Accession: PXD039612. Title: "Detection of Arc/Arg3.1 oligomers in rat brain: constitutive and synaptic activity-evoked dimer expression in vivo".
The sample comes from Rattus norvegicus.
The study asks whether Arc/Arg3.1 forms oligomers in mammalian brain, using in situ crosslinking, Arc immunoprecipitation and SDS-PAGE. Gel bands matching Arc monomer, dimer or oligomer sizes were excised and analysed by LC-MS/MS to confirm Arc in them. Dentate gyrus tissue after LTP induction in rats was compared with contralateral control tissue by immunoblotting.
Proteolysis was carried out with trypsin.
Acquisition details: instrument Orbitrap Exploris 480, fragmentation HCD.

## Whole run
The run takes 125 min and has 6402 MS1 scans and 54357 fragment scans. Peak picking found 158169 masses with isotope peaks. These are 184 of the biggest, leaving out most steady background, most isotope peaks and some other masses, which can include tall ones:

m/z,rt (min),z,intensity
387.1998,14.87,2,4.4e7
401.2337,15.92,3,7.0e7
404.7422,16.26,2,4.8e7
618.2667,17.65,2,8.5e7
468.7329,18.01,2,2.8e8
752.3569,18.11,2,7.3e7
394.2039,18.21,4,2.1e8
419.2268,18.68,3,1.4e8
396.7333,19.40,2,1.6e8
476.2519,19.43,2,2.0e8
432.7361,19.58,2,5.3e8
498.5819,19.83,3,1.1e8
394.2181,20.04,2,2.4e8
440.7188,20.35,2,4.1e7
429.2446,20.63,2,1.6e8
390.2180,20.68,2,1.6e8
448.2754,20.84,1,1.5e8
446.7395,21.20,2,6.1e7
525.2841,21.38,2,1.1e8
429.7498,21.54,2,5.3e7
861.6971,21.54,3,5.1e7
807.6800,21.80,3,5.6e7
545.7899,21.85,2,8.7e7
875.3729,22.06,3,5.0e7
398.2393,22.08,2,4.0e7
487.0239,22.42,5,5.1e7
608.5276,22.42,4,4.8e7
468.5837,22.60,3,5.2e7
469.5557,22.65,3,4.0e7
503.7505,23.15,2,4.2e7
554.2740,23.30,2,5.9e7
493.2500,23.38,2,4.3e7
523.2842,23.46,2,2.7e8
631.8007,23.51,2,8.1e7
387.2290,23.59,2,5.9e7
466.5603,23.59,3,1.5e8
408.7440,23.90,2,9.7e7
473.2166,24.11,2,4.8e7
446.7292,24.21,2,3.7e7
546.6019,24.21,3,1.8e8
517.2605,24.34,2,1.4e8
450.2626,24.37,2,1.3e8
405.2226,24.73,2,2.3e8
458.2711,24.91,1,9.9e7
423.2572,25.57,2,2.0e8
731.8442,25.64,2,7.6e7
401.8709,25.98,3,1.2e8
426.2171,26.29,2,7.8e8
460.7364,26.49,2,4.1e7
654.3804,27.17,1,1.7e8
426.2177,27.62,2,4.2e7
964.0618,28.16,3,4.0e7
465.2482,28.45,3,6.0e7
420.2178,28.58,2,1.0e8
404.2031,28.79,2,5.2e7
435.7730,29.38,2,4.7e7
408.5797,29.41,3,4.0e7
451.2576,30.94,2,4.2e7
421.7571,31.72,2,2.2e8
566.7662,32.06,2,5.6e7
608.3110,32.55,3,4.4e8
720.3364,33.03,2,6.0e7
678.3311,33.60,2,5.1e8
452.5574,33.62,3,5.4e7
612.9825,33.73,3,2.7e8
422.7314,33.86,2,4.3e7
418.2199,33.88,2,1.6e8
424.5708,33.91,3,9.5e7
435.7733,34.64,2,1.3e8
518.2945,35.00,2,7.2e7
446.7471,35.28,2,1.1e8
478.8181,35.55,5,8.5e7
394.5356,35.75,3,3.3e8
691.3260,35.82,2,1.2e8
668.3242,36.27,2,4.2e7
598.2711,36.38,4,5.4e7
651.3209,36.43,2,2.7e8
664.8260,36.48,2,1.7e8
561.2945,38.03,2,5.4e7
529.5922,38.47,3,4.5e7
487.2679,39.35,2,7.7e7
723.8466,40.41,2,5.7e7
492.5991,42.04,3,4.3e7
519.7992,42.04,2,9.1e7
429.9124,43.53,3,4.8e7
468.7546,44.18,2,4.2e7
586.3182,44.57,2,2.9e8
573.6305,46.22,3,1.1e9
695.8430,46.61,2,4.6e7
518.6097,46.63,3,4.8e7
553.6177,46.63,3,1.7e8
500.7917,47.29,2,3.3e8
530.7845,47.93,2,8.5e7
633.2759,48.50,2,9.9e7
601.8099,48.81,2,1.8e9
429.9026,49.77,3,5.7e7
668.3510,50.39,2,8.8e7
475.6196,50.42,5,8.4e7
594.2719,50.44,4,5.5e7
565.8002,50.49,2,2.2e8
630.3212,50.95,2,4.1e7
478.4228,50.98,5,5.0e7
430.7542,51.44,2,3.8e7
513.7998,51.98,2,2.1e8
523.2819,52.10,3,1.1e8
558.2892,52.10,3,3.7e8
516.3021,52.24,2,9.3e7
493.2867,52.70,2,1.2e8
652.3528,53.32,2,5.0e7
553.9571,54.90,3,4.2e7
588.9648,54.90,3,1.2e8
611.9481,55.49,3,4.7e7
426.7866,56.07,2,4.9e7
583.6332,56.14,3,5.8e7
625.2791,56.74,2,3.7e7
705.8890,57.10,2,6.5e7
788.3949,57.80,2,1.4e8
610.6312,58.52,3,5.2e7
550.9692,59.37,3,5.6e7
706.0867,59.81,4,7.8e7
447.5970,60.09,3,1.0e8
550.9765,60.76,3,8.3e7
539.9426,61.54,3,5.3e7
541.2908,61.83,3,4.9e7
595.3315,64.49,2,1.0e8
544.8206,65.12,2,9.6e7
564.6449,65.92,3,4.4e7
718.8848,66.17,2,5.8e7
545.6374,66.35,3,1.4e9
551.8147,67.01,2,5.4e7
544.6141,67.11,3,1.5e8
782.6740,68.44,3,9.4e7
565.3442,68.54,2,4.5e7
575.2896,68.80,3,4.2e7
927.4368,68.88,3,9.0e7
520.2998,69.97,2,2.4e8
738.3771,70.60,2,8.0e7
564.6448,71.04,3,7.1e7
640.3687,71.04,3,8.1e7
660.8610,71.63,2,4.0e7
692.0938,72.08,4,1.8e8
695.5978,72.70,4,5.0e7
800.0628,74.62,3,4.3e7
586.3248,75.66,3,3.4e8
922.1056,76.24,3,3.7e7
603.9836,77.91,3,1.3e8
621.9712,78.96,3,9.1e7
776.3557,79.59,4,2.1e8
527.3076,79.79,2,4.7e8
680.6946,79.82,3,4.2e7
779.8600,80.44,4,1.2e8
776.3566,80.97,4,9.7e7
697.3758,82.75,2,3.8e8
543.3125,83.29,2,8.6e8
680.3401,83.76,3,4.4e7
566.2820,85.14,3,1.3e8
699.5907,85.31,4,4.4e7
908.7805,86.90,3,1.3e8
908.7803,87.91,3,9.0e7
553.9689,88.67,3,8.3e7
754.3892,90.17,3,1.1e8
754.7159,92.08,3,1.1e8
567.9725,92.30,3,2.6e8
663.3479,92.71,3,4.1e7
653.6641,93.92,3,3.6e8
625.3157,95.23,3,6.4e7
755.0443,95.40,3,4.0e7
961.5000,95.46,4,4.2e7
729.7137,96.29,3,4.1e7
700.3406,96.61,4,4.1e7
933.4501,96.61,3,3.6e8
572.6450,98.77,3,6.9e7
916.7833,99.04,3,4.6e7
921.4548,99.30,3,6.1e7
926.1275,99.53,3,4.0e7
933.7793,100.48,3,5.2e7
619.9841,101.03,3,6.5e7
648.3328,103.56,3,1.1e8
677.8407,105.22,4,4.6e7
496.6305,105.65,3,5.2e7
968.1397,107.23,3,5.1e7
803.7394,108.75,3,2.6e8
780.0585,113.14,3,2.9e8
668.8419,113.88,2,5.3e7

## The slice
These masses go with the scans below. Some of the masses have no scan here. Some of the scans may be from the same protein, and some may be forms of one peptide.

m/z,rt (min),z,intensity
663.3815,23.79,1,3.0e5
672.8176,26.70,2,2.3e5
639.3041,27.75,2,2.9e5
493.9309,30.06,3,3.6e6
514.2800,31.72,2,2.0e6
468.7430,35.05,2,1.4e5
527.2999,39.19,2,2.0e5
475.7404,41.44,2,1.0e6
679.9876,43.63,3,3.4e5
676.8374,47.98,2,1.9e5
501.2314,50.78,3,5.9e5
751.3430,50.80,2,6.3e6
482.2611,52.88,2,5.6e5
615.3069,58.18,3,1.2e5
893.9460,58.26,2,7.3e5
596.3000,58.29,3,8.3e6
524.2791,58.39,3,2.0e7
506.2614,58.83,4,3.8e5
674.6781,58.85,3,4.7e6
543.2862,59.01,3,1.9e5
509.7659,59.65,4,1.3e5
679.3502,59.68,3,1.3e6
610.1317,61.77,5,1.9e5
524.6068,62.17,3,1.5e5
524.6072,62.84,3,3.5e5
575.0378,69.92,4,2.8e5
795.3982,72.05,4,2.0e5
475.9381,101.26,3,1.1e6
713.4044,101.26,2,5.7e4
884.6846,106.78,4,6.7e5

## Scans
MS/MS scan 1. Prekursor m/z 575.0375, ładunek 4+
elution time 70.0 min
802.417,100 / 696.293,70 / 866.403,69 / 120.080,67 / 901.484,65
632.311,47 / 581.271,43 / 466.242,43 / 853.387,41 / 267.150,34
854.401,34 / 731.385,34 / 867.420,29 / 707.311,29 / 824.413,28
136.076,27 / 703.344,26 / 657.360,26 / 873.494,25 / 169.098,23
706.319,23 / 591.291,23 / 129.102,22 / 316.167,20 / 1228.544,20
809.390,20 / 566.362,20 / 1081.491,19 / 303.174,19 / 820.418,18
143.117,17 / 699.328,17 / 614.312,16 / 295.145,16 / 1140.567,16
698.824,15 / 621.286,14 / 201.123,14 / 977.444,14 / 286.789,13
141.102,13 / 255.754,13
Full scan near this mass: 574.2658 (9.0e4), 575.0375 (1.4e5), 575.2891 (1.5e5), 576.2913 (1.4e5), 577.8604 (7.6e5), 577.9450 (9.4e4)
Assignments:
120.080: immonium F
136.076: immonium Y
141.102: int. PA-CO
169.098: int. PA
303.174: y3+
316.167: int. PAF
466.242: y4+
581.271: y5+
614.312: b5-H2O+
632.311: b5+
696.293: y6+
698.824: y13++
699.328: y13++ isotope
731.385: b6+
802.417: b7+
809.390: y7+
824.413: y16-H2O++
866.403: y8+
873.494: a8+
901.484: b8+
977.444: y9-NH3+
1081.491: y10+
1228.544: y11+
Proposed sequence: QRPYSVAVPAFSQGLDDYGAR
Est. probability: 98%
From: BAR/IMD domain-containing adapter protein 2 (Baiap2, Q6GMN2)

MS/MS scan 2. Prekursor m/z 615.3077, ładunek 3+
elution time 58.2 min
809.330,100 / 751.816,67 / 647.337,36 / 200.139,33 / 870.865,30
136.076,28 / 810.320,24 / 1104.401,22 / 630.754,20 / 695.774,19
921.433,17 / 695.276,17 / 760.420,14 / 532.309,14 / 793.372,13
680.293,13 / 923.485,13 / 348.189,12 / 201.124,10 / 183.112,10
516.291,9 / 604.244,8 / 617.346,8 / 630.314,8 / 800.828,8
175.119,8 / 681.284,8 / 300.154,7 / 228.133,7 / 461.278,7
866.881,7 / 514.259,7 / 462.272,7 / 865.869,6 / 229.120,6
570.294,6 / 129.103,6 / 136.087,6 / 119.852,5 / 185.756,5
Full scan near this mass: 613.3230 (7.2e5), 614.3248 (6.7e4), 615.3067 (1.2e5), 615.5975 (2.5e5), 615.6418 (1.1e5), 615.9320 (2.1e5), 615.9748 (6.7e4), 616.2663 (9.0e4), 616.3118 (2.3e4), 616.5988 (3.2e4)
Assignments:
129.103: y1-H2O+
136.076: immonium Y
300.154: int. IDA
348.189: y3+
461.278: y4+
532.309: y5+
630.314: y6-NH3+
647.337: y6+
680.293: b5+
760.420: y7+
793.372: b6+
921.433: b7+
923.485: y8+
Proposed sequence: [Carbamidomethyl]-YSDKELQYIDAISNK
Est. probability: 35%
Close rivals: YSDK[Carbamidomethyl]ELQYIDAISNK [20%]; YSD[Carbamidomethyl]KELQYIDAISNK [10%]; YSDKE[Carbamidomethyl]LQYIDAISNK [5%]
The peaks do not settle the modification site.
From: BAR/IMD domain-containing adapter protein 2 (Baiap2, Q6GMN2), if the peptide is right

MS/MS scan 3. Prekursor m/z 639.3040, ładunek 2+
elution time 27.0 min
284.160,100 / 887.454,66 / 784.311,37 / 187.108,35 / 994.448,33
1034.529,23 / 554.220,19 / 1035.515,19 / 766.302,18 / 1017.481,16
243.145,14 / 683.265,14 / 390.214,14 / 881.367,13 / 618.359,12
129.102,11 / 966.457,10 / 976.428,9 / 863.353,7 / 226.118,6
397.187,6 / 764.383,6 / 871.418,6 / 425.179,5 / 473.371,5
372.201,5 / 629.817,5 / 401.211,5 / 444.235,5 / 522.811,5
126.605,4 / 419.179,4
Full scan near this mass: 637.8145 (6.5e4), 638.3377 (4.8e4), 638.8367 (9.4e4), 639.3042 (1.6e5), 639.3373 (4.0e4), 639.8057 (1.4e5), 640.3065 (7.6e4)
Assignments:
187.108: y2+
284.160: y3+
425.179: b4+
554.220: b5+
683.265: b6+
766.302: b7-H2O+
784.311: b7+
863.353: b8-H2O+
881.367: b8+
966.457: a9+
994.448: b9+
Proposed sequence: TEGHEETPLPPA
Est. probability: 99%
From: Microtubule-associated protein 6 (Map6, Q63560)

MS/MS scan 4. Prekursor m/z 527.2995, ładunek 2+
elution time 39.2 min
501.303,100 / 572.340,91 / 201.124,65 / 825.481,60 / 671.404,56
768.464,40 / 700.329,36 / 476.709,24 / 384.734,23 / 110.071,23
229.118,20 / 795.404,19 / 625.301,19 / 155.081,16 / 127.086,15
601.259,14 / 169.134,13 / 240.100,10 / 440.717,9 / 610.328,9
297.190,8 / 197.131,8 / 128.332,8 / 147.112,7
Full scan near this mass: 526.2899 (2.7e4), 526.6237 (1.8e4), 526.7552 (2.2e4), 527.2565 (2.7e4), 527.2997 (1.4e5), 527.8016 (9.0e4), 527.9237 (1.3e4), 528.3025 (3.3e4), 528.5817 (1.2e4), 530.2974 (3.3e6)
Assignments:
127.086: int. GP-CO
147.112: y1+
155.081: int. GP
201.124: a2+
229.118: b2+
384.734: y8++
501.303: y5+
572.340: y6+
671.404: y7+
768.464: y8+
825.481: y9+
Proposed sequence: DLGPVAPASVK
Est. probability: 99%
From: Microtubule-associated protein 6 (Map6, Q63560)

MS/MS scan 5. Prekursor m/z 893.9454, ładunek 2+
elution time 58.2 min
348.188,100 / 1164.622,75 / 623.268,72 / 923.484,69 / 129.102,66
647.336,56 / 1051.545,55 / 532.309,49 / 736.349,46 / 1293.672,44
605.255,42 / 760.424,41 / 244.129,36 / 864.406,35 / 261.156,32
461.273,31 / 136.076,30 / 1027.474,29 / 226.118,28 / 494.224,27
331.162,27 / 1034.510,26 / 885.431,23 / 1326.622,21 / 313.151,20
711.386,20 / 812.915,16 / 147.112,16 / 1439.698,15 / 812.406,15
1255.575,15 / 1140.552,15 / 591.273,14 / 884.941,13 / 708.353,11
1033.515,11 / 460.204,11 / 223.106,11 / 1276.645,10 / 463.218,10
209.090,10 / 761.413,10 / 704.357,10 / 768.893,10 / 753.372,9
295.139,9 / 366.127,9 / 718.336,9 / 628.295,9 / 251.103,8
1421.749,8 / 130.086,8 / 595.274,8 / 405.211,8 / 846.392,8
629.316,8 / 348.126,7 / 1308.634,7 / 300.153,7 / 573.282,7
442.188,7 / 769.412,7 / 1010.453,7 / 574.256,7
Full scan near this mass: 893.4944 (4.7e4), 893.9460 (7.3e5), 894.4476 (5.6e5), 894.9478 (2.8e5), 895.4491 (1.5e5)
Assignments:
129.102: y1-H2O+
130.086: y1-NH3+
136.076: immonium Y
147.112: y1+
223.106: a2+
244.129: y2-NH3+
251.103: b2+
261.156: y2+
300.153: int. IDA
331.162: y3-NH3+
348.188: y3+
366.127: b3+
405.211: int. LQY
460.204: int. SDKE
461.273: y4+
463.218: int. YIDA
494.224: b4+
532.309: y5+
595.274: a5+
605.255: b5-H2O+
623.268: b5+
628.295: b10++
629.316: y6-H2O+
647.336: y6+
708.353: a6+
711.386: y12++
718.336: b6-H2O+
736.349: b6+
760.424: y7+
768.893: y13++
812.406: y14++
812.915: y14++ isotope
846.392: b7-H2O+
864.406: b7+
884.941: precursor-H2O++
885.431: precursor-NH3++
923.484: y8+
1010.453: b8-NH3+
1027.474: b8+
1033.515: y9-H2O+
1034.510: y9-NH3+
1051.545: y9+
1140.552: b9+
1164.622: y10+
1255.575: b10+
1276.645: y11-NH3+
1293.672: y11+
1326.622: b11+
1421.749: y12+
1439.698: b12+
Proposed sequence: YSDKELQYIDAISNK
Est. probability: 99%
From: BAR/IMD domain-containing adapter protein 2 (Baiap2, Q6GMN2)

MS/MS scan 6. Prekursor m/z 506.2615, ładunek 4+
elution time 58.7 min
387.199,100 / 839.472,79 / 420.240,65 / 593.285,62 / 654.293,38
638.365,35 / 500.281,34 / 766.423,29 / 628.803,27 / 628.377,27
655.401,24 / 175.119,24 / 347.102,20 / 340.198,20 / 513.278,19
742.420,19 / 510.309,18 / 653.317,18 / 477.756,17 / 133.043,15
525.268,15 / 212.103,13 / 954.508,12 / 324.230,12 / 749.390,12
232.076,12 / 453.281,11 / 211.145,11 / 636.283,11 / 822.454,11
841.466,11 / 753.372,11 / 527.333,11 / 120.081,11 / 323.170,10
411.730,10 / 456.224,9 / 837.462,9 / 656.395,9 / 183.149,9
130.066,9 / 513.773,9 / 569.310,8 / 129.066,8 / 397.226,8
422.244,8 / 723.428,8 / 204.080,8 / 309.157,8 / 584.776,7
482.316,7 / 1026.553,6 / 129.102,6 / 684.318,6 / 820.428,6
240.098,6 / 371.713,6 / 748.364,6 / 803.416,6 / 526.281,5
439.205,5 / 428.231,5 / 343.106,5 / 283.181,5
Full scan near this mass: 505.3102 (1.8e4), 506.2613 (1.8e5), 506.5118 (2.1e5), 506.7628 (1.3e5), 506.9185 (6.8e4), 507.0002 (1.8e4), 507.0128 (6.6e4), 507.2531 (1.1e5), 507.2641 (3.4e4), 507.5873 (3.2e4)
Assignments:
133.043: immonium C(cam)
175.119: y1+
183.149: a2+
204.080: int. AC[Carbamidomethyl]-CO
211.145: b2+
212.103: int. PN
232.076: int. AC[Carbamidomethyl]
324.230: b3+
340.198: int. PNK
347.102: int. C[Carbamidomethyl]AD
371.713: y6++
387.199: y3+
397.226: int. PLW
411.730: y7-NH3++
420.240: y7++
428.231: int. LWQ
453.281: int. PNKI
477.756: y8++
500.281: y4+
510.309: b4+
513.278: y9++
584.776: y10-NH3++
593.285: y10++
628.377: y5+
628.803: y11++
638.365: b5+
684.318: y12-NH3++
742.420: y6+
749.390: b6-NH3+
753.372: b13-NH3++
766.423: b6+
820.428: b7-NH3+
822.454: y7-NH3+
837.462: b7+
839.472: y7+
954.508: y8+
Proposed sequence: LPLWQQAC[Carbamidomethyl]ADPNKIPDR
Est. probability: 99%
From: BAR/IMD domain-containing adapter protein 2 (Baiap2, Q6GMN2)

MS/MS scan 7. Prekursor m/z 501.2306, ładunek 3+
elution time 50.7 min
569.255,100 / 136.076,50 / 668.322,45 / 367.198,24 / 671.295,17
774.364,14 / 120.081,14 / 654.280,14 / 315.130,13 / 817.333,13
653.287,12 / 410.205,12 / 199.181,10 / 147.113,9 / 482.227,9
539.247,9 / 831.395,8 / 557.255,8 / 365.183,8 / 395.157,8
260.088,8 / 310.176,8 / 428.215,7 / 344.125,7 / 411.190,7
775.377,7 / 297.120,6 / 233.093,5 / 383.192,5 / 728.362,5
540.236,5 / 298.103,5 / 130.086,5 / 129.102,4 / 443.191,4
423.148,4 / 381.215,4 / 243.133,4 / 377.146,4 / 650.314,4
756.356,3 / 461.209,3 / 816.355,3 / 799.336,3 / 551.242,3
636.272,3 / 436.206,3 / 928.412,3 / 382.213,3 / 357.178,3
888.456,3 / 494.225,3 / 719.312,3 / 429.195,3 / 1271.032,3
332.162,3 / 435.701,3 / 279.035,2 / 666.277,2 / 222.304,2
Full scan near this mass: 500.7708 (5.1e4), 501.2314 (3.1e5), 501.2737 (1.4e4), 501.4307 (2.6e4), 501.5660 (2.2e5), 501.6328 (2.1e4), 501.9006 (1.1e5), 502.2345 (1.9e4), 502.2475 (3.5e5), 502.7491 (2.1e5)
Assignments:
129.102: y1-H2O+
130.086: y1-NH3+
136.076: immonium Y
147.113: y1+
243.133: int. EL
260.088: int. SDG
297.120: b3-H2O+
298.103: b3-NH3+
310.176: y2+
315.130: b3+
357.178: int. LEN
367.198: y3+
410.205: b4-H2O+
411.190: b4-NH3+
423.148: int. SDGY
428.215: b4+
429.195: int. GELE
482.227: y4+
539.247: b5-H2O+
540.236: b5-NH3+
551.242: y5-H2O+
557.255: b5+
569.255: y5+
650.314: y6-H2O+
653.287: b6-H2O+
654.280: b6-NH3+
668.322: y6+
671.295: b6+
816.355: b7-H2O+
817.333: b7-NH3+
831.395: y7+
928.412: y8-NH3+
Proposed sequence: QGELENYVSDGYK
Est. probability: 99%
From: BAR/IMD domain-containing adapter protein 2 (Baiap2, Q6GMN2)

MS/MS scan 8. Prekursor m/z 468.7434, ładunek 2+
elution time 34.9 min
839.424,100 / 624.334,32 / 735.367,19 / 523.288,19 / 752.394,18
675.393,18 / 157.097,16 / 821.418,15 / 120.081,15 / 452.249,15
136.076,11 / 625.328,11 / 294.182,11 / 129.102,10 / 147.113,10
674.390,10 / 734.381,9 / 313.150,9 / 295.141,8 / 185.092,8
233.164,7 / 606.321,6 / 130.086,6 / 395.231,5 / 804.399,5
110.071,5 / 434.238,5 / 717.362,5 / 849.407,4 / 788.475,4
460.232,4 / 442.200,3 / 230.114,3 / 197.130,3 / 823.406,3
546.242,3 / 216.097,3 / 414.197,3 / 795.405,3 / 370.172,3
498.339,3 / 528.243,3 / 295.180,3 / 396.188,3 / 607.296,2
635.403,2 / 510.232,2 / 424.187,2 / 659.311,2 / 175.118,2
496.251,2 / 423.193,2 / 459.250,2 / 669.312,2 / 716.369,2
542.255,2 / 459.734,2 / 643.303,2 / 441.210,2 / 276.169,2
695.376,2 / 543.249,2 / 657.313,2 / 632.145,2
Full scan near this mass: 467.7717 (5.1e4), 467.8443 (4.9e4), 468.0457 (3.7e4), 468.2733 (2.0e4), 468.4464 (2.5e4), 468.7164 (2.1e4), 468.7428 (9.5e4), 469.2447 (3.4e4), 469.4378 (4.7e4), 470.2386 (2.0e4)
Assignments:
120.081: immonium F
129.102: y1-H2O+
130.086: y1-NH3+
147.113: y1+
157.097: a2+
185.092: b2+
216.097: int. SQ
230.114: int. QT
276.169: y2-H2O+
294.182: y2+
295.141: b3-H2O+
313.150: b3+
395.231: y3+
396.188: b4-H2O+
414.197: b4+
434.238: y4-H2O+
452.249: y4+
459.734: precursor-H2O++
460.232: precursor-NH3++
523.288: y5+
542.255: b6+
606.321: y6-H2O+
624.334: y6+
643.303: b7+
734.381: y7-H2O+
735.367: y7-NH3+
752.394: y7+
821.418: y8-H2O+
839.424: y8+
Proposed sequence: PSQTAGTFK
Est. probability: 99%
From: BAR/IMD domain-containing adapter protein 2 (Baiap2, Q6GMN2)

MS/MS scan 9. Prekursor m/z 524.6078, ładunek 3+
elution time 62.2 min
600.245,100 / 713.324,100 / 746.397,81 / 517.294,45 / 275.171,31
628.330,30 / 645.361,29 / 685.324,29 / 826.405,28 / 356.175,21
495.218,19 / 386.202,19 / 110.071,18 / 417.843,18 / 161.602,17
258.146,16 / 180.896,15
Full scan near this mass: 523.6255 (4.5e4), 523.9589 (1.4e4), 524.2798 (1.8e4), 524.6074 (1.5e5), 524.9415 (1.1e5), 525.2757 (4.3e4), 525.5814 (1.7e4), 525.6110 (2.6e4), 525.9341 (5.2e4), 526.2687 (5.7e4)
Assignments:
110.071: immonium H
258.146: y2-NH3+
275.171: y2+
356.175: b3+
386.202: y3-H2O+
495.218: int. HN[Deamidated]EL
517.294: y4+
600.245: b5+
628.330: y5-NH3+
645.361: y5+
713.324: b6+
746.397: y6+
826.405: b7+
Proposed sequence: AFHN[Deamidated]ELLTQLEQK
Est. probability: 90%
From: BAR/IMD domain-containing adapter protein 2 (Baiap2, Q6GMN2)

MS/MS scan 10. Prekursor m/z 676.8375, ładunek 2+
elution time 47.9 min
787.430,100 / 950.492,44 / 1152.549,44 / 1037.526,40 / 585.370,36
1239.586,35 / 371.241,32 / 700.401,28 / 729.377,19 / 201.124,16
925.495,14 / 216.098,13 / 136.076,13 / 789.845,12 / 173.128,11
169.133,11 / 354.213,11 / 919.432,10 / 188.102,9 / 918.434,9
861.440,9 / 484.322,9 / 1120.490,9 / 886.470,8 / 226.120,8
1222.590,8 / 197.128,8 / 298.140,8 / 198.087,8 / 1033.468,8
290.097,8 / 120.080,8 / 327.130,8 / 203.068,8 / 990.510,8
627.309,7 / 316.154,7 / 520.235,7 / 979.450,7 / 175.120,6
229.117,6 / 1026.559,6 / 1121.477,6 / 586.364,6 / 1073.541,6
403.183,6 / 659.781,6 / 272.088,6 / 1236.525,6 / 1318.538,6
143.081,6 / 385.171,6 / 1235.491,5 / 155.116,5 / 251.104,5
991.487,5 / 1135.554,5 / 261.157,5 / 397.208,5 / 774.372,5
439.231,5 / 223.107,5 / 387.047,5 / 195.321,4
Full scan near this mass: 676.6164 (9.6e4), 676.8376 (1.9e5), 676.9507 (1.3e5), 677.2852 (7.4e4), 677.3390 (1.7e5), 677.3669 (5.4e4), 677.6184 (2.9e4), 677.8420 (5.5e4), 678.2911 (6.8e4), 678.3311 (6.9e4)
Assignments:
136.076: immonium Y
169.133: int. PV-CO
173.128: a2+
175.120: y1+
197.128: int. PV
201.124: b2+
203.068: int. SD
223.107: int. SY-CO
251.104: int. SY
272.088: int. SDS-H2O
290.097: int. SDS
298.140: b3-H2O+
316.154: b3+
354.213: y3-NH3+
371.241: y3+
385.171: b4-H2O+
403.183: b4+
484.322: y4+
585.370: y5+
700.401: y6+
787.430: y7+
950.492: y8+
1037.526: y9+
1152.549: y10+
1239.586: y11+
Proposed sequence: LSDSYSN[Deamidated]TLPVR
Est. probability: 99%
From: BAR/IMD domain-containing adapter protein 2 (Baiap2, Q6GMN2)

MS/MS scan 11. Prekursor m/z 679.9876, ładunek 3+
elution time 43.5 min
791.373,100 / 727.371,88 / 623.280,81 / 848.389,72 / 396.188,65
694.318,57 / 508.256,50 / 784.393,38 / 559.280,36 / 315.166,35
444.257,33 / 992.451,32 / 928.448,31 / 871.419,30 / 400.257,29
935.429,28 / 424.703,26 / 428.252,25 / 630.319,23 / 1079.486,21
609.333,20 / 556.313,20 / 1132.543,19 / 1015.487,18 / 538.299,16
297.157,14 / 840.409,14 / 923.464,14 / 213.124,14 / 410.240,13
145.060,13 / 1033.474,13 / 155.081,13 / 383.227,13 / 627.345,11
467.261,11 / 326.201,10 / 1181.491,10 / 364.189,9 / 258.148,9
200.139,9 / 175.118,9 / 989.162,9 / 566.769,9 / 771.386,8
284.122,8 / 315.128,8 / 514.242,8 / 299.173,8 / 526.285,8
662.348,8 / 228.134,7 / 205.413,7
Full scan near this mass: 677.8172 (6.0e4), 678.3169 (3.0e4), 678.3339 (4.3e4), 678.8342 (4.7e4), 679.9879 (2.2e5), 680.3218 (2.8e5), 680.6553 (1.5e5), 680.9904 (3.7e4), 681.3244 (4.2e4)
Assignments:
145.060: b2+
155.081: int. GP
175.118: y1+
228.134: int. GLG
258.148: b3+
284.122: int. PAD
297.157: b4-H2O+
299.173: int. GLGA
315.166: b4+
364.189: y7-CH4SO++
396.188: y7++
400.257: a5+
410.240: b5-H2O+
424.703: y8++
428.252: b5+
444.257: y4-CH4SO+
467.261: b6-H2O+
508.256: y4+
538.299: b7-H2O+
556.313: b7+
559.280: y5-CH4SO+
609.333: b8-H2O+
623.280: y5+
627.345: b8+
630.319: y6-CH4SO+
694.318: y6+
727.371: y7-CH4SO+
771.386: b10+
784.393: y8-CH4SO+
791.373: y7+
840.409: b11-H2O+
848.389: y8+
928.448: y10-CH4SO+
935.429: y9+
992.451: y10+
1015.487: y11-CH4SO+
1079.486: y11+
Proposed sequence: SGLGLGAASGSTSGSGPADSVM[Oxidation]R
Est. probability: 99%
From: Microtubule-associated protein 6 (Map6, Q63560)

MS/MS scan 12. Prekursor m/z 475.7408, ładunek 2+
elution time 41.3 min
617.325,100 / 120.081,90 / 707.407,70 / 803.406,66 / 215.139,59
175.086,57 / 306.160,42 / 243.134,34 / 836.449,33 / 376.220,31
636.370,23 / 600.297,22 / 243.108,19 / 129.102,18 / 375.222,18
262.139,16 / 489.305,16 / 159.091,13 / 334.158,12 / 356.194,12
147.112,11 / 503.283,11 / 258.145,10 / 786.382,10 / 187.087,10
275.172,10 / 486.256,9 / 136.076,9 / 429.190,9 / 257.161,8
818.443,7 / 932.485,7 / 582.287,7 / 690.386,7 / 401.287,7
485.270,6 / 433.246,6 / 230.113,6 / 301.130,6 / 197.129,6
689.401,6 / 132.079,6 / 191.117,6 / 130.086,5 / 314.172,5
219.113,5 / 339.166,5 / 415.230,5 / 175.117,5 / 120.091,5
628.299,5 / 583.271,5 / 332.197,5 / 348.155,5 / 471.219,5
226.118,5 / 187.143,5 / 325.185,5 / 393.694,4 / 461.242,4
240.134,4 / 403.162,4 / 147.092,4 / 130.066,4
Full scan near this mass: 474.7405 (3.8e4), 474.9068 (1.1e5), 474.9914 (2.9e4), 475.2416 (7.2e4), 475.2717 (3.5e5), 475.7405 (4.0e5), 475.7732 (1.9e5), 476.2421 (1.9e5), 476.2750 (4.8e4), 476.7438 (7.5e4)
Assignments:
120.081: immonium F
129.102: y1-H2O+
130.086: y1-NH3+
147.112: y1+
159.091: immonium W
243.108: int. NQ
262.139: y2+
301.130: int. WN
306.160: a2+
334.158: b2+
356.194: int. NQL
375.222: y3+
393.694: y6-NH3++
429.190: int. WNQ
471.219: int. NQLD
485.270: y4-H2O+
486.256: y4-NH3+
503.283: y4+
600.297: y5-NH3+
617.325: y5+
786.382: y6-NH3+
803.406: y6+
Proposed sequence: FWNQLDK
Est. probability: 99%
From: Microtubule-associated protein 6 (Map6, Q63560)
Further peaks fit a co-eluting peptide: LEAFLTQK, 2+, precursor 475.27. Ions: b2+ 243.134, y2+ 275.172, b3+ 314.172, y3+ 376.220, b4+ 461.242, y4+ 489.305, y5+ 636.370, y6+ 707.407, y7+ 836.449

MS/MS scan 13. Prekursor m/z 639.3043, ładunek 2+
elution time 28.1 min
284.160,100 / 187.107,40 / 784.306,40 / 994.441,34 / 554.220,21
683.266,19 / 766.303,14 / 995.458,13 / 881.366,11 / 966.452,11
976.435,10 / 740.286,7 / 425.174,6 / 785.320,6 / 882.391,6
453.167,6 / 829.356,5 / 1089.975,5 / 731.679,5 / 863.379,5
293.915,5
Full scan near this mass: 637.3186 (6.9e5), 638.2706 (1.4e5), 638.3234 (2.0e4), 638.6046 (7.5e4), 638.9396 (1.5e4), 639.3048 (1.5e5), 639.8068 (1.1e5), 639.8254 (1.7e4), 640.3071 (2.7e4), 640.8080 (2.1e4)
The same precursor as scan 3. Recurring here: that scan's b4+, b5+, b6+, b7+, b8+, b9+, y2+ and y3+.
Assignments:
187.107: y2+
284.160: y3+
425.174: b4+
554.220: b5+
683.266: b6+
766.303: b7-H2O+
784.306: b7+
881.366: b8+
966.452: a9+
976.435: b9-H2O+
994.441: b9+
Proposed sequence: TEGHEETPLPPA
Est. probability: 99%
From: Microtubule-associated protein 6 (Map6, Q63560)

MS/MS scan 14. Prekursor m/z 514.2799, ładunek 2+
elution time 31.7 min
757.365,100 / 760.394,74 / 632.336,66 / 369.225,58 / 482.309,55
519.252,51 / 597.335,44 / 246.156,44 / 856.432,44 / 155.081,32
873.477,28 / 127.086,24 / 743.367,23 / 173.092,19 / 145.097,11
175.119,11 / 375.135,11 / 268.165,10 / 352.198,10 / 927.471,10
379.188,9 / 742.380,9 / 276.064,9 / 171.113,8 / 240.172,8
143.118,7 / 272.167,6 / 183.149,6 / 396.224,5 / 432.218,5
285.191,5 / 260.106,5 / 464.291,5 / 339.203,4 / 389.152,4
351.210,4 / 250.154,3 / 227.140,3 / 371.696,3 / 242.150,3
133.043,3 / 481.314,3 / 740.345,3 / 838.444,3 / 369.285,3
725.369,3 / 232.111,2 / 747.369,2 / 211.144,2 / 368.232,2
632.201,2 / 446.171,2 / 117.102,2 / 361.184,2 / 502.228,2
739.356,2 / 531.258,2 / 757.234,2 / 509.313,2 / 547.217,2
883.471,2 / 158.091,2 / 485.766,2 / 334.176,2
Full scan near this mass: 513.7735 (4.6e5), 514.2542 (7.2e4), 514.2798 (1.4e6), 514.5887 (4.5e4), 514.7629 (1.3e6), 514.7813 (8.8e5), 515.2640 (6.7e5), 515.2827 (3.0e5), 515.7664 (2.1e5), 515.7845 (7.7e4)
Assignments:
127.086: a2+
155.081: b2+
158.091: y1-NH3+
175.119: y1+
183.149: int. PI-CO
211.144: int. PI
240.172: a3+
242.150: int. IQ
246.156: y2+
250.154: b3-H2O+
268.165: b3+
339.203: int. PIQ
361.184: y3+
368.232: a4+
371.696: y7-H2O++
396.224: b4+
432.218: y4+
481.314: a5+
485.766: y9++
502.228: y5-NH3+
509.313: b5+
519.252: y5+
632.336: y6+
742.380: y7-H2O+
743.367: y7-NH3+
760.394: y7+
873.477: y8+
Proposed sequence: GPIQLSADAR
Est. probability: 99%
From: Microtubule-associated protein 6 (Map6, Q63560)
Further peaks fit a co-eluting peptide: TAVC[Carbamidomethyl]DIPPR, 2+, precursor 514.76. Ions: b2+ 173.092, y3+ 369.225, y4+ 482.309, b5+ 547.217, y5+ 597.335, y6+ 757.365, y7+ 856.432, y8+ 927.471

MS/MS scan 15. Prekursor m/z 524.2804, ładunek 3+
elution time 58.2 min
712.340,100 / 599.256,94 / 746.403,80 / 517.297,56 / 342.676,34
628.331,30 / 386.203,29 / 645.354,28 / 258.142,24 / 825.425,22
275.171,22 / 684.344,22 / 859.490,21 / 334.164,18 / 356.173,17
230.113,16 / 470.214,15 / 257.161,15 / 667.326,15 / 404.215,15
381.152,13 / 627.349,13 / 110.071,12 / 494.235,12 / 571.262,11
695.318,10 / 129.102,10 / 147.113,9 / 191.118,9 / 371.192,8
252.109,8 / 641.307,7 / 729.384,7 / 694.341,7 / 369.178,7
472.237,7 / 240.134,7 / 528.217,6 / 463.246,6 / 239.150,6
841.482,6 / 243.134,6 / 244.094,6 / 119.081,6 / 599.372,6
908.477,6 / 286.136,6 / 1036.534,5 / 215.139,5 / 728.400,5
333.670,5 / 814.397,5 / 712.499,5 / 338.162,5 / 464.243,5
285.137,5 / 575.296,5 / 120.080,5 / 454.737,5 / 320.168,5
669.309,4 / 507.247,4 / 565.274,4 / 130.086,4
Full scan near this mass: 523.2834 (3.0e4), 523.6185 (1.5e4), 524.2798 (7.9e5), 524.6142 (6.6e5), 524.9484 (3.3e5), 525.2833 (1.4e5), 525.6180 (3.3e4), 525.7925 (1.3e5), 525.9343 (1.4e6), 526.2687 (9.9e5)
Against scan 9, the neutral mass is about 0.98 Da lighter. Shared peaks include scan 9's b3+, y2+, y4+, y5+ and y6+. Shifted by that mass: scan 9's b5+ to 599.256, b6+ to 712.340, b7+ to 825.425.
Assignments:
110.071: immonium H
120.080: immonium F
129.102: y1-H2O+
130.086: y1-NH3+
147.113: y1+
191.118: a2+
215.139: int. LT
230.113: int. TQ
243.134: int. EL
244.094: int. NE
252.109: int. HN
257.161: y2-H2O+
258.142: y2-NH3+
275.171: y2+
285.137: int. FH
338.162: b3-H2O+
356.173: b3+
371.192: int. QLE
381.152: int. HNE
386.203: y3-H2O+
404.215: y3+
454.737: b8-H2O++
470.214: b4+
472.237: int. TQLE
494.235: int. HNEL
517.297: y4+
528.217: int. FHNE
571.262: a5+
599.256: b5+
627.349: y5-H2O+
628.331: y5-NH3+
645.354: y5+
684.344: a6+
695.318: b6-NH3+
712.340: b6+
728.400: y6-H2O+
729.384: y6-NH3+
746.403: y6+
825.425: b7+
841.482: y7-H2O+
859.490: y7+
Proposed sequence: AFHNELLTQLEQK
Est. probability: 99%
From: BAR/IMD domain-containing adapter protein 2 (Baiap2, Q6GMN2)

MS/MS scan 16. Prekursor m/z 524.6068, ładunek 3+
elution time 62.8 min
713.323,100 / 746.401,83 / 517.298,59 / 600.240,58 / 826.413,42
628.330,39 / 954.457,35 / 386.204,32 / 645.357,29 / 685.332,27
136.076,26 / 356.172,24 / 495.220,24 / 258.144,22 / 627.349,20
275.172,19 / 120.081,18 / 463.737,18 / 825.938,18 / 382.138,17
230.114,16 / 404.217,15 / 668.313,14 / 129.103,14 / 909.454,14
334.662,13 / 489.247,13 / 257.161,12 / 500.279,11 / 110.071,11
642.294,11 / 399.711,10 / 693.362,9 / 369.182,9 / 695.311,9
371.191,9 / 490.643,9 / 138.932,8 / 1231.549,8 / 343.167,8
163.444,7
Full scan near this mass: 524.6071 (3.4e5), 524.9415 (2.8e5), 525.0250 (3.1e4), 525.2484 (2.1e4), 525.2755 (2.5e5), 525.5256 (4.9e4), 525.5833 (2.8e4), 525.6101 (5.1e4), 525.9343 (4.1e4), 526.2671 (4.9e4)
The same precursor as scan 9. Shared peaks include scan 9's b3+, b5+, b6+, b7+, y2+, y4+, y5+ and y6+.
Assignments:
110.071: immonium H
120.081: immonium F
129.103: y1-H2O+
230.114: int. TQ
257.161: y2-H2O+
258.144: y2-NH3+
275.172: y2+
356.172: b3+
371.191: int. QLE
382.138: int. HN[Deamidated]E
386.204: y3-H2O+
404.217: y3+
495.220: int. HN[Deamidated]EL
500.279: y4-NH3+
517.298: y4+
600.240: b5+
627.349: y5-H2O+
628.330: y5-NH3+
645.357: y5+
685.332: a6+
695.311: b6-H2O+
713.323: b6+
746.401: y6+
826.413: b7+
909.454: b8-H2O+
Proposed sequence: AFHN[Deamidated]ELLTQLEQK
Est. probability: 95%
From: BAR/IMD domain-containing adapter protein 2 (Baiap2, Q6GMN2)

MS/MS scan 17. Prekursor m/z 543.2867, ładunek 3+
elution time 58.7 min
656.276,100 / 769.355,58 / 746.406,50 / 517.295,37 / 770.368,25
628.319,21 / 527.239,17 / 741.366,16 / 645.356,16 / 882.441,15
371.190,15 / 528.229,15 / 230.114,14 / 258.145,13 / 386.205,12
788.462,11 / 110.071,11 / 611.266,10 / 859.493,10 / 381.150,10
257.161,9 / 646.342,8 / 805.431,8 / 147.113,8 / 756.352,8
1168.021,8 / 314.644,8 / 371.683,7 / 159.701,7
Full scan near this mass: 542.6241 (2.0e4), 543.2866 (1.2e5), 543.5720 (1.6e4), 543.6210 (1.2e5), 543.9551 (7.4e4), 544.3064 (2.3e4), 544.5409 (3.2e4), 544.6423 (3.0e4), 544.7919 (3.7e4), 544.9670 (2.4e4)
Against scan 15, the neutral mass is about 57.02 Da heavier. Shared peaks include scan 15's y1+, y4+, y5+, y6+ and y7+. Shifted by that mass: that scan's b4+ to 527.239, b5+ to 656.276, b6+ to 769.355, b7+ to 882.441.
Assignments:
110.071: immonium H
147.113: y1+
230.114: int. TQ
257.161: y2-H2O+
258.145: y2-NH3+
371.190: int. QLE
381.150: int. HNE
386.205: y3-H2O+
517.295: y4+
527.239: b4+
628.319: y5-NH3+
645.356: y5+
656.276: b5+
741.366: b12++
746.406: y6+
769.355: b6+
859.493: y7+
882.441: b7+
Proposed sequence: [Carbamidomethyl]-AFHNELLTQLEQK
Est. probability: 60%
Close rivals: AFH[Carbamidomethyl]NELLTQLEQK [15%]
The peaks do not settle the modification site.
From: BAR/IMD domain-containing adapter protein 2 (Baiap2, Q6GMN2), if the peptide is right

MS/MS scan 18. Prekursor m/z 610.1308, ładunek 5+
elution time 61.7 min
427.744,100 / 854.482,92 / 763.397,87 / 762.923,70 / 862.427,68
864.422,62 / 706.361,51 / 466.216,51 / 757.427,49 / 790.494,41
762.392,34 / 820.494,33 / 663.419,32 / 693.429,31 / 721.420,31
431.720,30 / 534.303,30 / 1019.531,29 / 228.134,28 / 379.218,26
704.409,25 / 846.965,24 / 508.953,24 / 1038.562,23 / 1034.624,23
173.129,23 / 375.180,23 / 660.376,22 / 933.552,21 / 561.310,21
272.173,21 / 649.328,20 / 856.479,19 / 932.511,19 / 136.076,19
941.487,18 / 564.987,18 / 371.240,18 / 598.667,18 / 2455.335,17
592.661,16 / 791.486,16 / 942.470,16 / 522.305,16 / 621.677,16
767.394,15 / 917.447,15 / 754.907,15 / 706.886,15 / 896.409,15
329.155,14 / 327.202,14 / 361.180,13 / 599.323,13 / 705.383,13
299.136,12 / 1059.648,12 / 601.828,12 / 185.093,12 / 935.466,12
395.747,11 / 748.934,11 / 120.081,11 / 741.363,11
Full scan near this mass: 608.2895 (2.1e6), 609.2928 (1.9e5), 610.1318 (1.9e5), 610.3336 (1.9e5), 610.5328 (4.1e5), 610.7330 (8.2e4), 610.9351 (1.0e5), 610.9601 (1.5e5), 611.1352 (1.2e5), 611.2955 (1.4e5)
Assignments:
185.093: int. PS
228.134: int. VQ
327.202: y3-CH4SO+
329.155: b3+
375.180: b6++
379.218: y7++
395.747: y8-CH4SO++
427.744: y8++
431.720: b7++
466.216: b4+
508.953: b13+++
561.310: y5+
564.987: b15+++
598.667: b16+++
660.376: y6+
663.419: int. PKPVQI
693.429: y7-CH4SO+
757.427: y7+
762.923: b13++
846.965: b15++
854.482: y8+
862.427: b7+
932.511: b17-NH3++
941.487: b8-H2O+
942.470: b8-NH3+
1038.562: y10+
Proposed sequence: RGDHPWIPKPVQIPATSQPSPPVLGM[Oxidation]PK
Est. probability: 90%
From: Microtubule-associated protein 6 (Map6, Q63560)

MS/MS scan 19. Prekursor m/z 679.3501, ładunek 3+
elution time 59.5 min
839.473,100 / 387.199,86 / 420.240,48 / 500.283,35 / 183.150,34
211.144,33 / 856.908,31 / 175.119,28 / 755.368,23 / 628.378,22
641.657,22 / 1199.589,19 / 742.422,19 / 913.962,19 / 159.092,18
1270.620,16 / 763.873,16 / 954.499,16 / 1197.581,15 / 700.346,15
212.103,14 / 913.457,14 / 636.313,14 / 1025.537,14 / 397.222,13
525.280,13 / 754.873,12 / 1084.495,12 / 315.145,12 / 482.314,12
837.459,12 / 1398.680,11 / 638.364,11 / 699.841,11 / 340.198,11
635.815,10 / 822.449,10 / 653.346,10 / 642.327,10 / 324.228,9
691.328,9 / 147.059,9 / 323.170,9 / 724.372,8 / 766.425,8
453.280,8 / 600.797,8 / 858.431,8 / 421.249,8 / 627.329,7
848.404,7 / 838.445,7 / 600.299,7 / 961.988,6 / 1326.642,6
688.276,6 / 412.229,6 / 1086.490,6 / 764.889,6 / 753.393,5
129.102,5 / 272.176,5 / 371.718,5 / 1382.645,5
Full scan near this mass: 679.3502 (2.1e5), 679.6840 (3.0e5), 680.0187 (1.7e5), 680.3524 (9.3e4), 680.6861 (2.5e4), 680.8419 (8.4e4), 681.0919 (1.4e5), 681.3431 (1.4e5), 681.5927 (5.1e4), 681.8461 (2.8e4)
Against scan 6, the neutral mass is about 14.01 Da heavier. Shared peaks include that scan's y3+, y4+, y5+, y6+, y6++, y7+, y7++ and y8+. Shifted by that mass, divided by the ion's charge: scan 6's y10++ to 600.299, y11++ to 635.815.
Assignments:
159.092: immonium W
175.119: y1+
183.150: a2+
211.144: b2+
212.103: int. PN
315.145: int. WQ
324.228: b3+
340.198: int. PNK
371.718: y6++
387.199: y3+
397.222: int. PLW
420.240: y7++
453.280: int. PNKI
500.283: y4+
525.280: int. PLWQ
600.299: y10++
600.797: y10++ isotope
628.378: y5+
635.815: y11++
636.313: y11++ isotope
638.364: b5+
641.657: y16+++
653.346: int. PLWQQ
691.328: y12-NH3++
699.841: y12++
700.346: y12++ isotope
742.422: y6+
754.873: y13-H2O++
763.873: y13++
766.425: b6+
822.449: y7-NH3+
837.459: b7+
839.473: y7+
848.404: y14-NH3++
856.908: y14++
913.457: y15++
913.962: y15++ isotope
954.499: y8+
961.988: y16++
1025.537: y9+
1197.581: b10+
1199.589: y10+
1270.620: y11+
1398.680: y12+
Proposed sequence: LPLWQQAC[Propionamide]ADPNKIPDR
Est. probability: 90%
From: BAR/IMD domain-containing adapter protein 2 (Baiap2, Q6GMN2)

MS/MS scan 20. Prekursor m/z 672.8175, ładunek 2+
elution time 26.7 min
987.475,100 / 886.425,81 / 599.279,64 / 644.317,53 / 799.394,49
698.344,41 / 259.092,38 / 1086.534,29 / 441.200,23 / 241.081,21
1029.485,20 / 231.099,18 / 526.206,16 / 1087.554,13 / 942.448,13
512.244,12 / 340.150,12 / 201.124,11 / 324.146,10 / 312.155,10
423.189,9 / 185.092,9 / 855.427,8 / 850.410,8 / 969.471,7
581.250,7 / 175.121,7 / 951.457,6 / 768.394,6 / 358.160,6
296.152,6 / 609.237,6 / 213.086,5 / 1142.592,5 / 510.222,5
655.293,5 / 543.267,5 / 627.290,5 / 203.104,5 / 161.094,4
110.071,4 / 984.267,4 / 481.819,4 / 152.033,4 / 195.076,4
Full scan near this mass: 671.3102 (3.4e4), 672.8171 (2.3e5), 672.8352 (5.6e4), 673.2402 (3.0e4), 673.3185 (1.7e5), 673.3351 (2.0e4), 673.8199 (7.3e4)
Assignments:
175.121: y1+
201.124: int. VT
231.099: a2+
241.081: b2-H2O+
259.092: b2+
340.150: b3-H2O+
358.160: b3+
441.200: b4-H2O+
512.244: y4+
599.279: y5+
698.344: y6+
799.394: y7+
886.425: y8+
969.471: y9-H2O+
987.475: y9+
1086.534: y10+
Proposed sequence: EEVTSTVSSSYR
Est. probability: 99%
From: Microtubule-associated protein 6 (Map6, Q63560)

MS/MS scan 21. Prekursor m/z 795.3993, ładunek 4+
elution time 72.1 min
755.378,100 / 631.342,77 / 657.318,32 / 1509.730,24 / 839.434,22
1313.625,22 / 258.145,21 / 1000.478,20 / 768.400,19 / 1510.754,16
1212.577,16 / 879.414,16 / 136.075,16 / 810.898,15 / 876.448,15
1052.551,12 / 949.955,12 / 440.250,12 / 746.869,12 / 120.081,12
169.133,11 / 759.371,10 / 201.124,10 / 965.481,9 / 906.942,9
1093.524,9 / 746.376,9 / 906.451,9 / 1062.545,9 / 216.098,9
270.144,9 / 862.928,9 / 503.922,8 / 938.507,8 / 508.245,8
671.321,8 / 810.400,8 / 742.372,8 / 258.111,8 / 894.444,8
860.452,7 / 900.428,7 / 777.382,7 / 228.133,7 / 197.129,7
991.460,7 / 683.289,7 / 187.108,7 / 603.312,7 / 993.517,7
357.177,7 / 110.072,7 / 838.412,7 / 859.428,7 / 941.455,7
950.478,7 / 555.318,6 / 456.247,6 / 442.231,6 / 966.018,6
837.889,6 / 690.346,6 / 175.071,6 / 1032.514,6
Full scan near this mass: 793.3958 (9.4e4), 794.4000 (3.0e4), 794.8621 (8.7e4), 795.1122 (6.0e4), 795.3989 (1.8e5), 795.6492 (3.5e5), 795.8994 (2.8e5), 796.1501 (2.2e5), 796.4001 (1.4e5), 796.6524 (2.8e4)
Assignments:
110.072: immonium H
136.075: immonium Y
169.133: int. PV-CO
175.071: int. SS
187.108: int. SV
197.129: int. PV
201.124: int. SL
216.098: int. SQ
258.145: b3+
270.144: int. PAT
503.922: y14+++
508.245: b5+
603.312: b6-H2O+
631.342: y6+
657.318: y12++
671.321: int. PVTC[Carbamidomethyl]NV
690.346: b7-H2O+
746.376: y14-H2O++
746.869: y14-NH3++
755.378: y14++
768.400: y7+
777.382: b8-H2O+
810.400: y15-H2O++
810.898: y15-NH3++
839.434: y8+
862.928: y16++
876.448: b9-H2O+
906.451: y17++
938.507: y9+
941.455: y18-NH3++
949.955: y18++
991.460: y19-H2O++
993.517: b10+
1000.478: y19++
1052.551: y10+
1062.545: b11-H2O+
1093.524: y21++
1212.577: y11+
1313.625: y12+
1509.730: y14+
Proposed sequence: SGLYSLSSVVSVTSSSQPVTC[Carbamidomethyl]NVAHPATNTK
Est. probability: 99%

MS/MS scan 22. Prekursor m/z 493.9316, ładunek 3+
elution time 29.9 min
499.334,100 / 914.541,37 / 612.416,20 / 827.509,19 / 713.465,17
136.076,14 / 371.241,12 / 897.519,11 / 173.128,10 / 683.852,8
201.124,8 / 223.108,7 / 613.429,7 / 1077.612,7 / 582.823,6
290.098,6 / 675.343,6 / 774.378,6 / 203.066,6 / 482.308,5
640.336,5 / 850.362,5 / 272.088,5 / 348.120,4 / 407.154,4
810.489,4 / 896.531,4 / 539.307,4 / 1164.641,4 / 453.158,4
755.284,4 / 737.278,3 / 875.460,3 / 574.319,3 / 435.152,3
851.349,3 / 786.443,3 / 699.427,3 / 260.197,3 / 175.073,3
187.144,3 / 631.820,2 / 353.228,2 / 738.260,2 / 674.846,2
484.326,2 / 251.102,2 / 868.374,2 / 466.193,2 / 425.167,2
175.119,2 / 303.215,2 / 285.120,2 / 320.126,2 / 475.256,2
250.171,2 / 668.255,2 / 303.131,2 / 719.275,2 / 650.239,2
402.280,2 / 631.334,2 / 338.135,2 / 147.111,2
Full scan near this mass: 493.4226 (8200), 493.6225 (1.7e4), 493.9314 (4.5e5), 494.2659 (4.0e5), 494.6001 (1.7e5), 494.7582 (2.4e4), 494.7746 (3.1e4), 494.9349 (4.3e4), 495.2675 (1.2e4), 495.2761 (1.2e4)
Compared with scan 10, this peptide measures about 127.11 Da heavier. Recurring here: that scan's b2+. Moved by the same mass: that scan's y6+ to 827.509 (y7+ here), y7+ to 914.541 (y8+ here), y8+ to 1077.612 (y9+ here), y9+ to 1164.641 (y10+ here).
Assignments:
136.076: immonium Y
147.111: y1+
173.128: a2+
175.073: int. SD-CO
201.124: b2+
203.066: int. SD
223.108: int. SY-CO
250.171: y4++
251.102: int. SY
272.088: int. SDS-H2O
285.120: int. SNT-H2O
290.098: int. SDS
303.131: int. SNT
303.215: y2+
320.126: int. SYS-H2O
338.135: int. SYS
353.228: int. PVR
402.280: y3+
453.158: int. SDSY
466.193: int. YSNT
482.308: y4-NH3+
499.334: y4+
539.307: y9++
582.823: y10++
612.416: y5+
631.334: y11-H2O++
631.820: y11-NH3++
640.336: y11++
674.846: y12-H2O++
675.343: y12-NH3++
683.852: y12++
713.465: y6+
810.489: y7-NH3+
827.509: y7+
850.362: b8-H2O+
851.349: b8-NH3+
868.374: b8+
896.531: y8-H2O+
897.519: y8-NH3+
914.541: y8+
1077.612: y9+
1164.641: y10+
Proposed sequence: LSDSYSNTLPVRK
Est. probability: 99%
From: BAR/IMD domain-containing adapter protein 2 (Baiap2, Q6GMN2)

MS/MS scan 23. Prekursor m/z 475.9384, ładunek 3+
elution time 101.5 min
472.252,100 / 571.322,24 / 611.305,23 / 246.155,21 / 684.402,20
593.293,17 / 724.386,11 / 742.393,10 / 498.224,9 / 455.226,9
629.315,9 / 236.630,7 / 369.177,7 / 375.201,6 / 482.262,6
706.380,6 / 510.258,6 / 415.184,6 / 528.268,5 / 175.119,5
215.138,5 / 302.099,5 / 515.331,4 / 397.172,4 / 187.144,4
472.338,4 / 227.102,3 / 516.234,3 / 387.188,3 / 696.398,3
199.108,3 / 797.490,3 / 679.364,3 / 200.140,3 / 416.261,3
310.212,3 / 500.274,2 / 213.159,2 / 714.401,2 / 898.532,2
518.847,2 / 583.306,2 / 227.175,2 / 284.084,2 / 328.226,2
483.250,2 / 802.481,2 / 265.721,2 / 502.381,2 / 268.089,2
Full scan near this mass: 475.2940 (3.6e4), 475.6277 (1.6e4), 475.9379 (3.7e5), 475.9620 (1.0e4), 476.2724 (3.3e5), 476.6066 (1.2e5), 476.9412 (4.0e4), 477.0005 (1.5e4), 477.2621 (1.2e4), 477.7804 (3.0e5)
Assignments:
175.119: y1+
187.144: int. IT-CO
199.108: int. PE-CO
213.159: int. LV
215.138: int. IT
227.102: int. PE
227.175: int. LI
236.630: y4++
246.155: y2+
302.099: b3+
310.212: int. LVP
328.226: int. LIT
375.201: y3+
387.188: a4+
397.172: b4-H2O+
415.184: b4+
455.226: y4-NH3+
472.252: y4+
500.274: a5+
510.258: b5-H2O+
528.268: b5+
571.322: y5+
611.305: b6-H2O+
629.315: b6+
684.402: y6+
714.401: a7+
724.386: b7-H2O+
742.393: b7+
797.490: y7+
898.532: y8+
Proposed sequence: EGDLITLLVPEAR
Est. probability: 99%
From: BAR/IMD domain-containing adapter protein 2 (Baiap2, Q6GMN2)

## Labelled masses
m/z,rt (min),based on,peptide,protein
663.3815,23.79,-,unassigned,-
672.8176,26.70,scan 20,EEVTSTVSSSYR,Map6
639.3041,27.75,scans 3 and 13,TEGHEETPLPPA,Map6
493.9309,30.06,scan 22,LSDSYSNTLPVRK,Baiap2
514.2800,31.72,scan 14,GPIQLSADAR,Map6
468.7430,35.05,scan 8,PSQTAGTFK,Baiap2
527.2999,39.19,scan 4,DLGPVAPASVK,Map6
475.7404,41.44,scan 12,FWNQLDK,Map6
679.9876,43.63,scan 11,SGLGLGAASGSTSGSGPADSVM[Oxidation]R,Map6
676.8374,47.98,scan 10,LSDSYSN[Deamidated]TLPVR,Baiap2
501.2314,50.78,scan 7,QGELENYVSDGYK,Baiap2
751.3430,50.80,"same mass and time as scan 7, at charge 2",QGELENYVSDGYK,Baiap2
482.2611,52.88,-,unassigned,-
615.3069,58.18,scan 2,[Carbamidomethyl]-YSDKELQYIDAISNK (only a guess),"Baiap2, if the peptide is right"
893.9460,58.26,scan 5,YSDKELQYIDAISNK,Baiap2
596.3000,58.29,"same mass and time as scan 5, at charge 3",YSDKELQYIDAISNK,Baiap2
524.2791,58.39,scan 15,AFHNELLTQLEQK,Baiap2
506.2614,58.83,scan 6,LPLWQQAC[Carbamidomethyl]ADPNKIPDR,Baiap2
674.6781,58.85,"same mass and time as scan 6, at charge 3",LPLWQQAC[Carbamidomethyl]ADPNKIPDR,Baiap2
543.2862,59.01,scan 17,[Carbamidomethyl]-AFHNELLTQLEQK (uncertain),"Baiap2, if the peptide is right"
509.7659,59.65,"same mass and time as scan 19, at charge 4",LPLWQQAC[Propionamide]ADPNKIPDR,Baiap2
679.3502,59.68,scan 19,LPLWQQAC[Propionamide]ADPNKIPDR,Baiap2
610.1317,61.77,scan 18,RGDHPWIPKPVQIPATSQPSPPVLGM[Oxidation]PK,Map6
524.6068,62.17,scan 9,AFHN[Deamidated]ELLTQLEQK,Baiap2
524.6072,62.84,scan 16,AFHN[Deamidated]ELLTQLEQK,Baiap2
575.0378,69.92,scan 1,QRPYSVAVPAFSQGLDDYGAR,Baiap2
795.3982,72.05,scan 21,SGLYSLSSVVSVTSSSQPVTC[Carbamidomethyl]NVAHPATNTK,-
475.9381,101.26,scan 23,EGDLITLLVPEAR,Baiap2
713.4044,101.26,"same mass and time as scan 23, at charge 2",EGDLITLLVPEAR,Baiap2
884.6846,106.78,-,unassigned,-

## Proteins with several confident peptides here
- Scans 1, 5, 6, 7, 8, 9, 10, 15, 16, 19, 22 and 23: 9 peptides of BAR/IMD domain-containing adapter protein 2 (Baiap2, Q6GMN2). These scans cover residues 96-108, 157-184, 223-239, 334-346, 399-411 and 480-509 of its 535 residues. Scans 2 and 17 may belong here too.
- Scans 3, 4, 11, 12, 13, 14, 18 and 20: 7 peptides of Microtubule-associated protein 6 (Map6, Q63560). These scans cover residues 15-21, 98-120, 166-193, 202-211, 340-351, 466-477 and 701-711 of its 952 residues.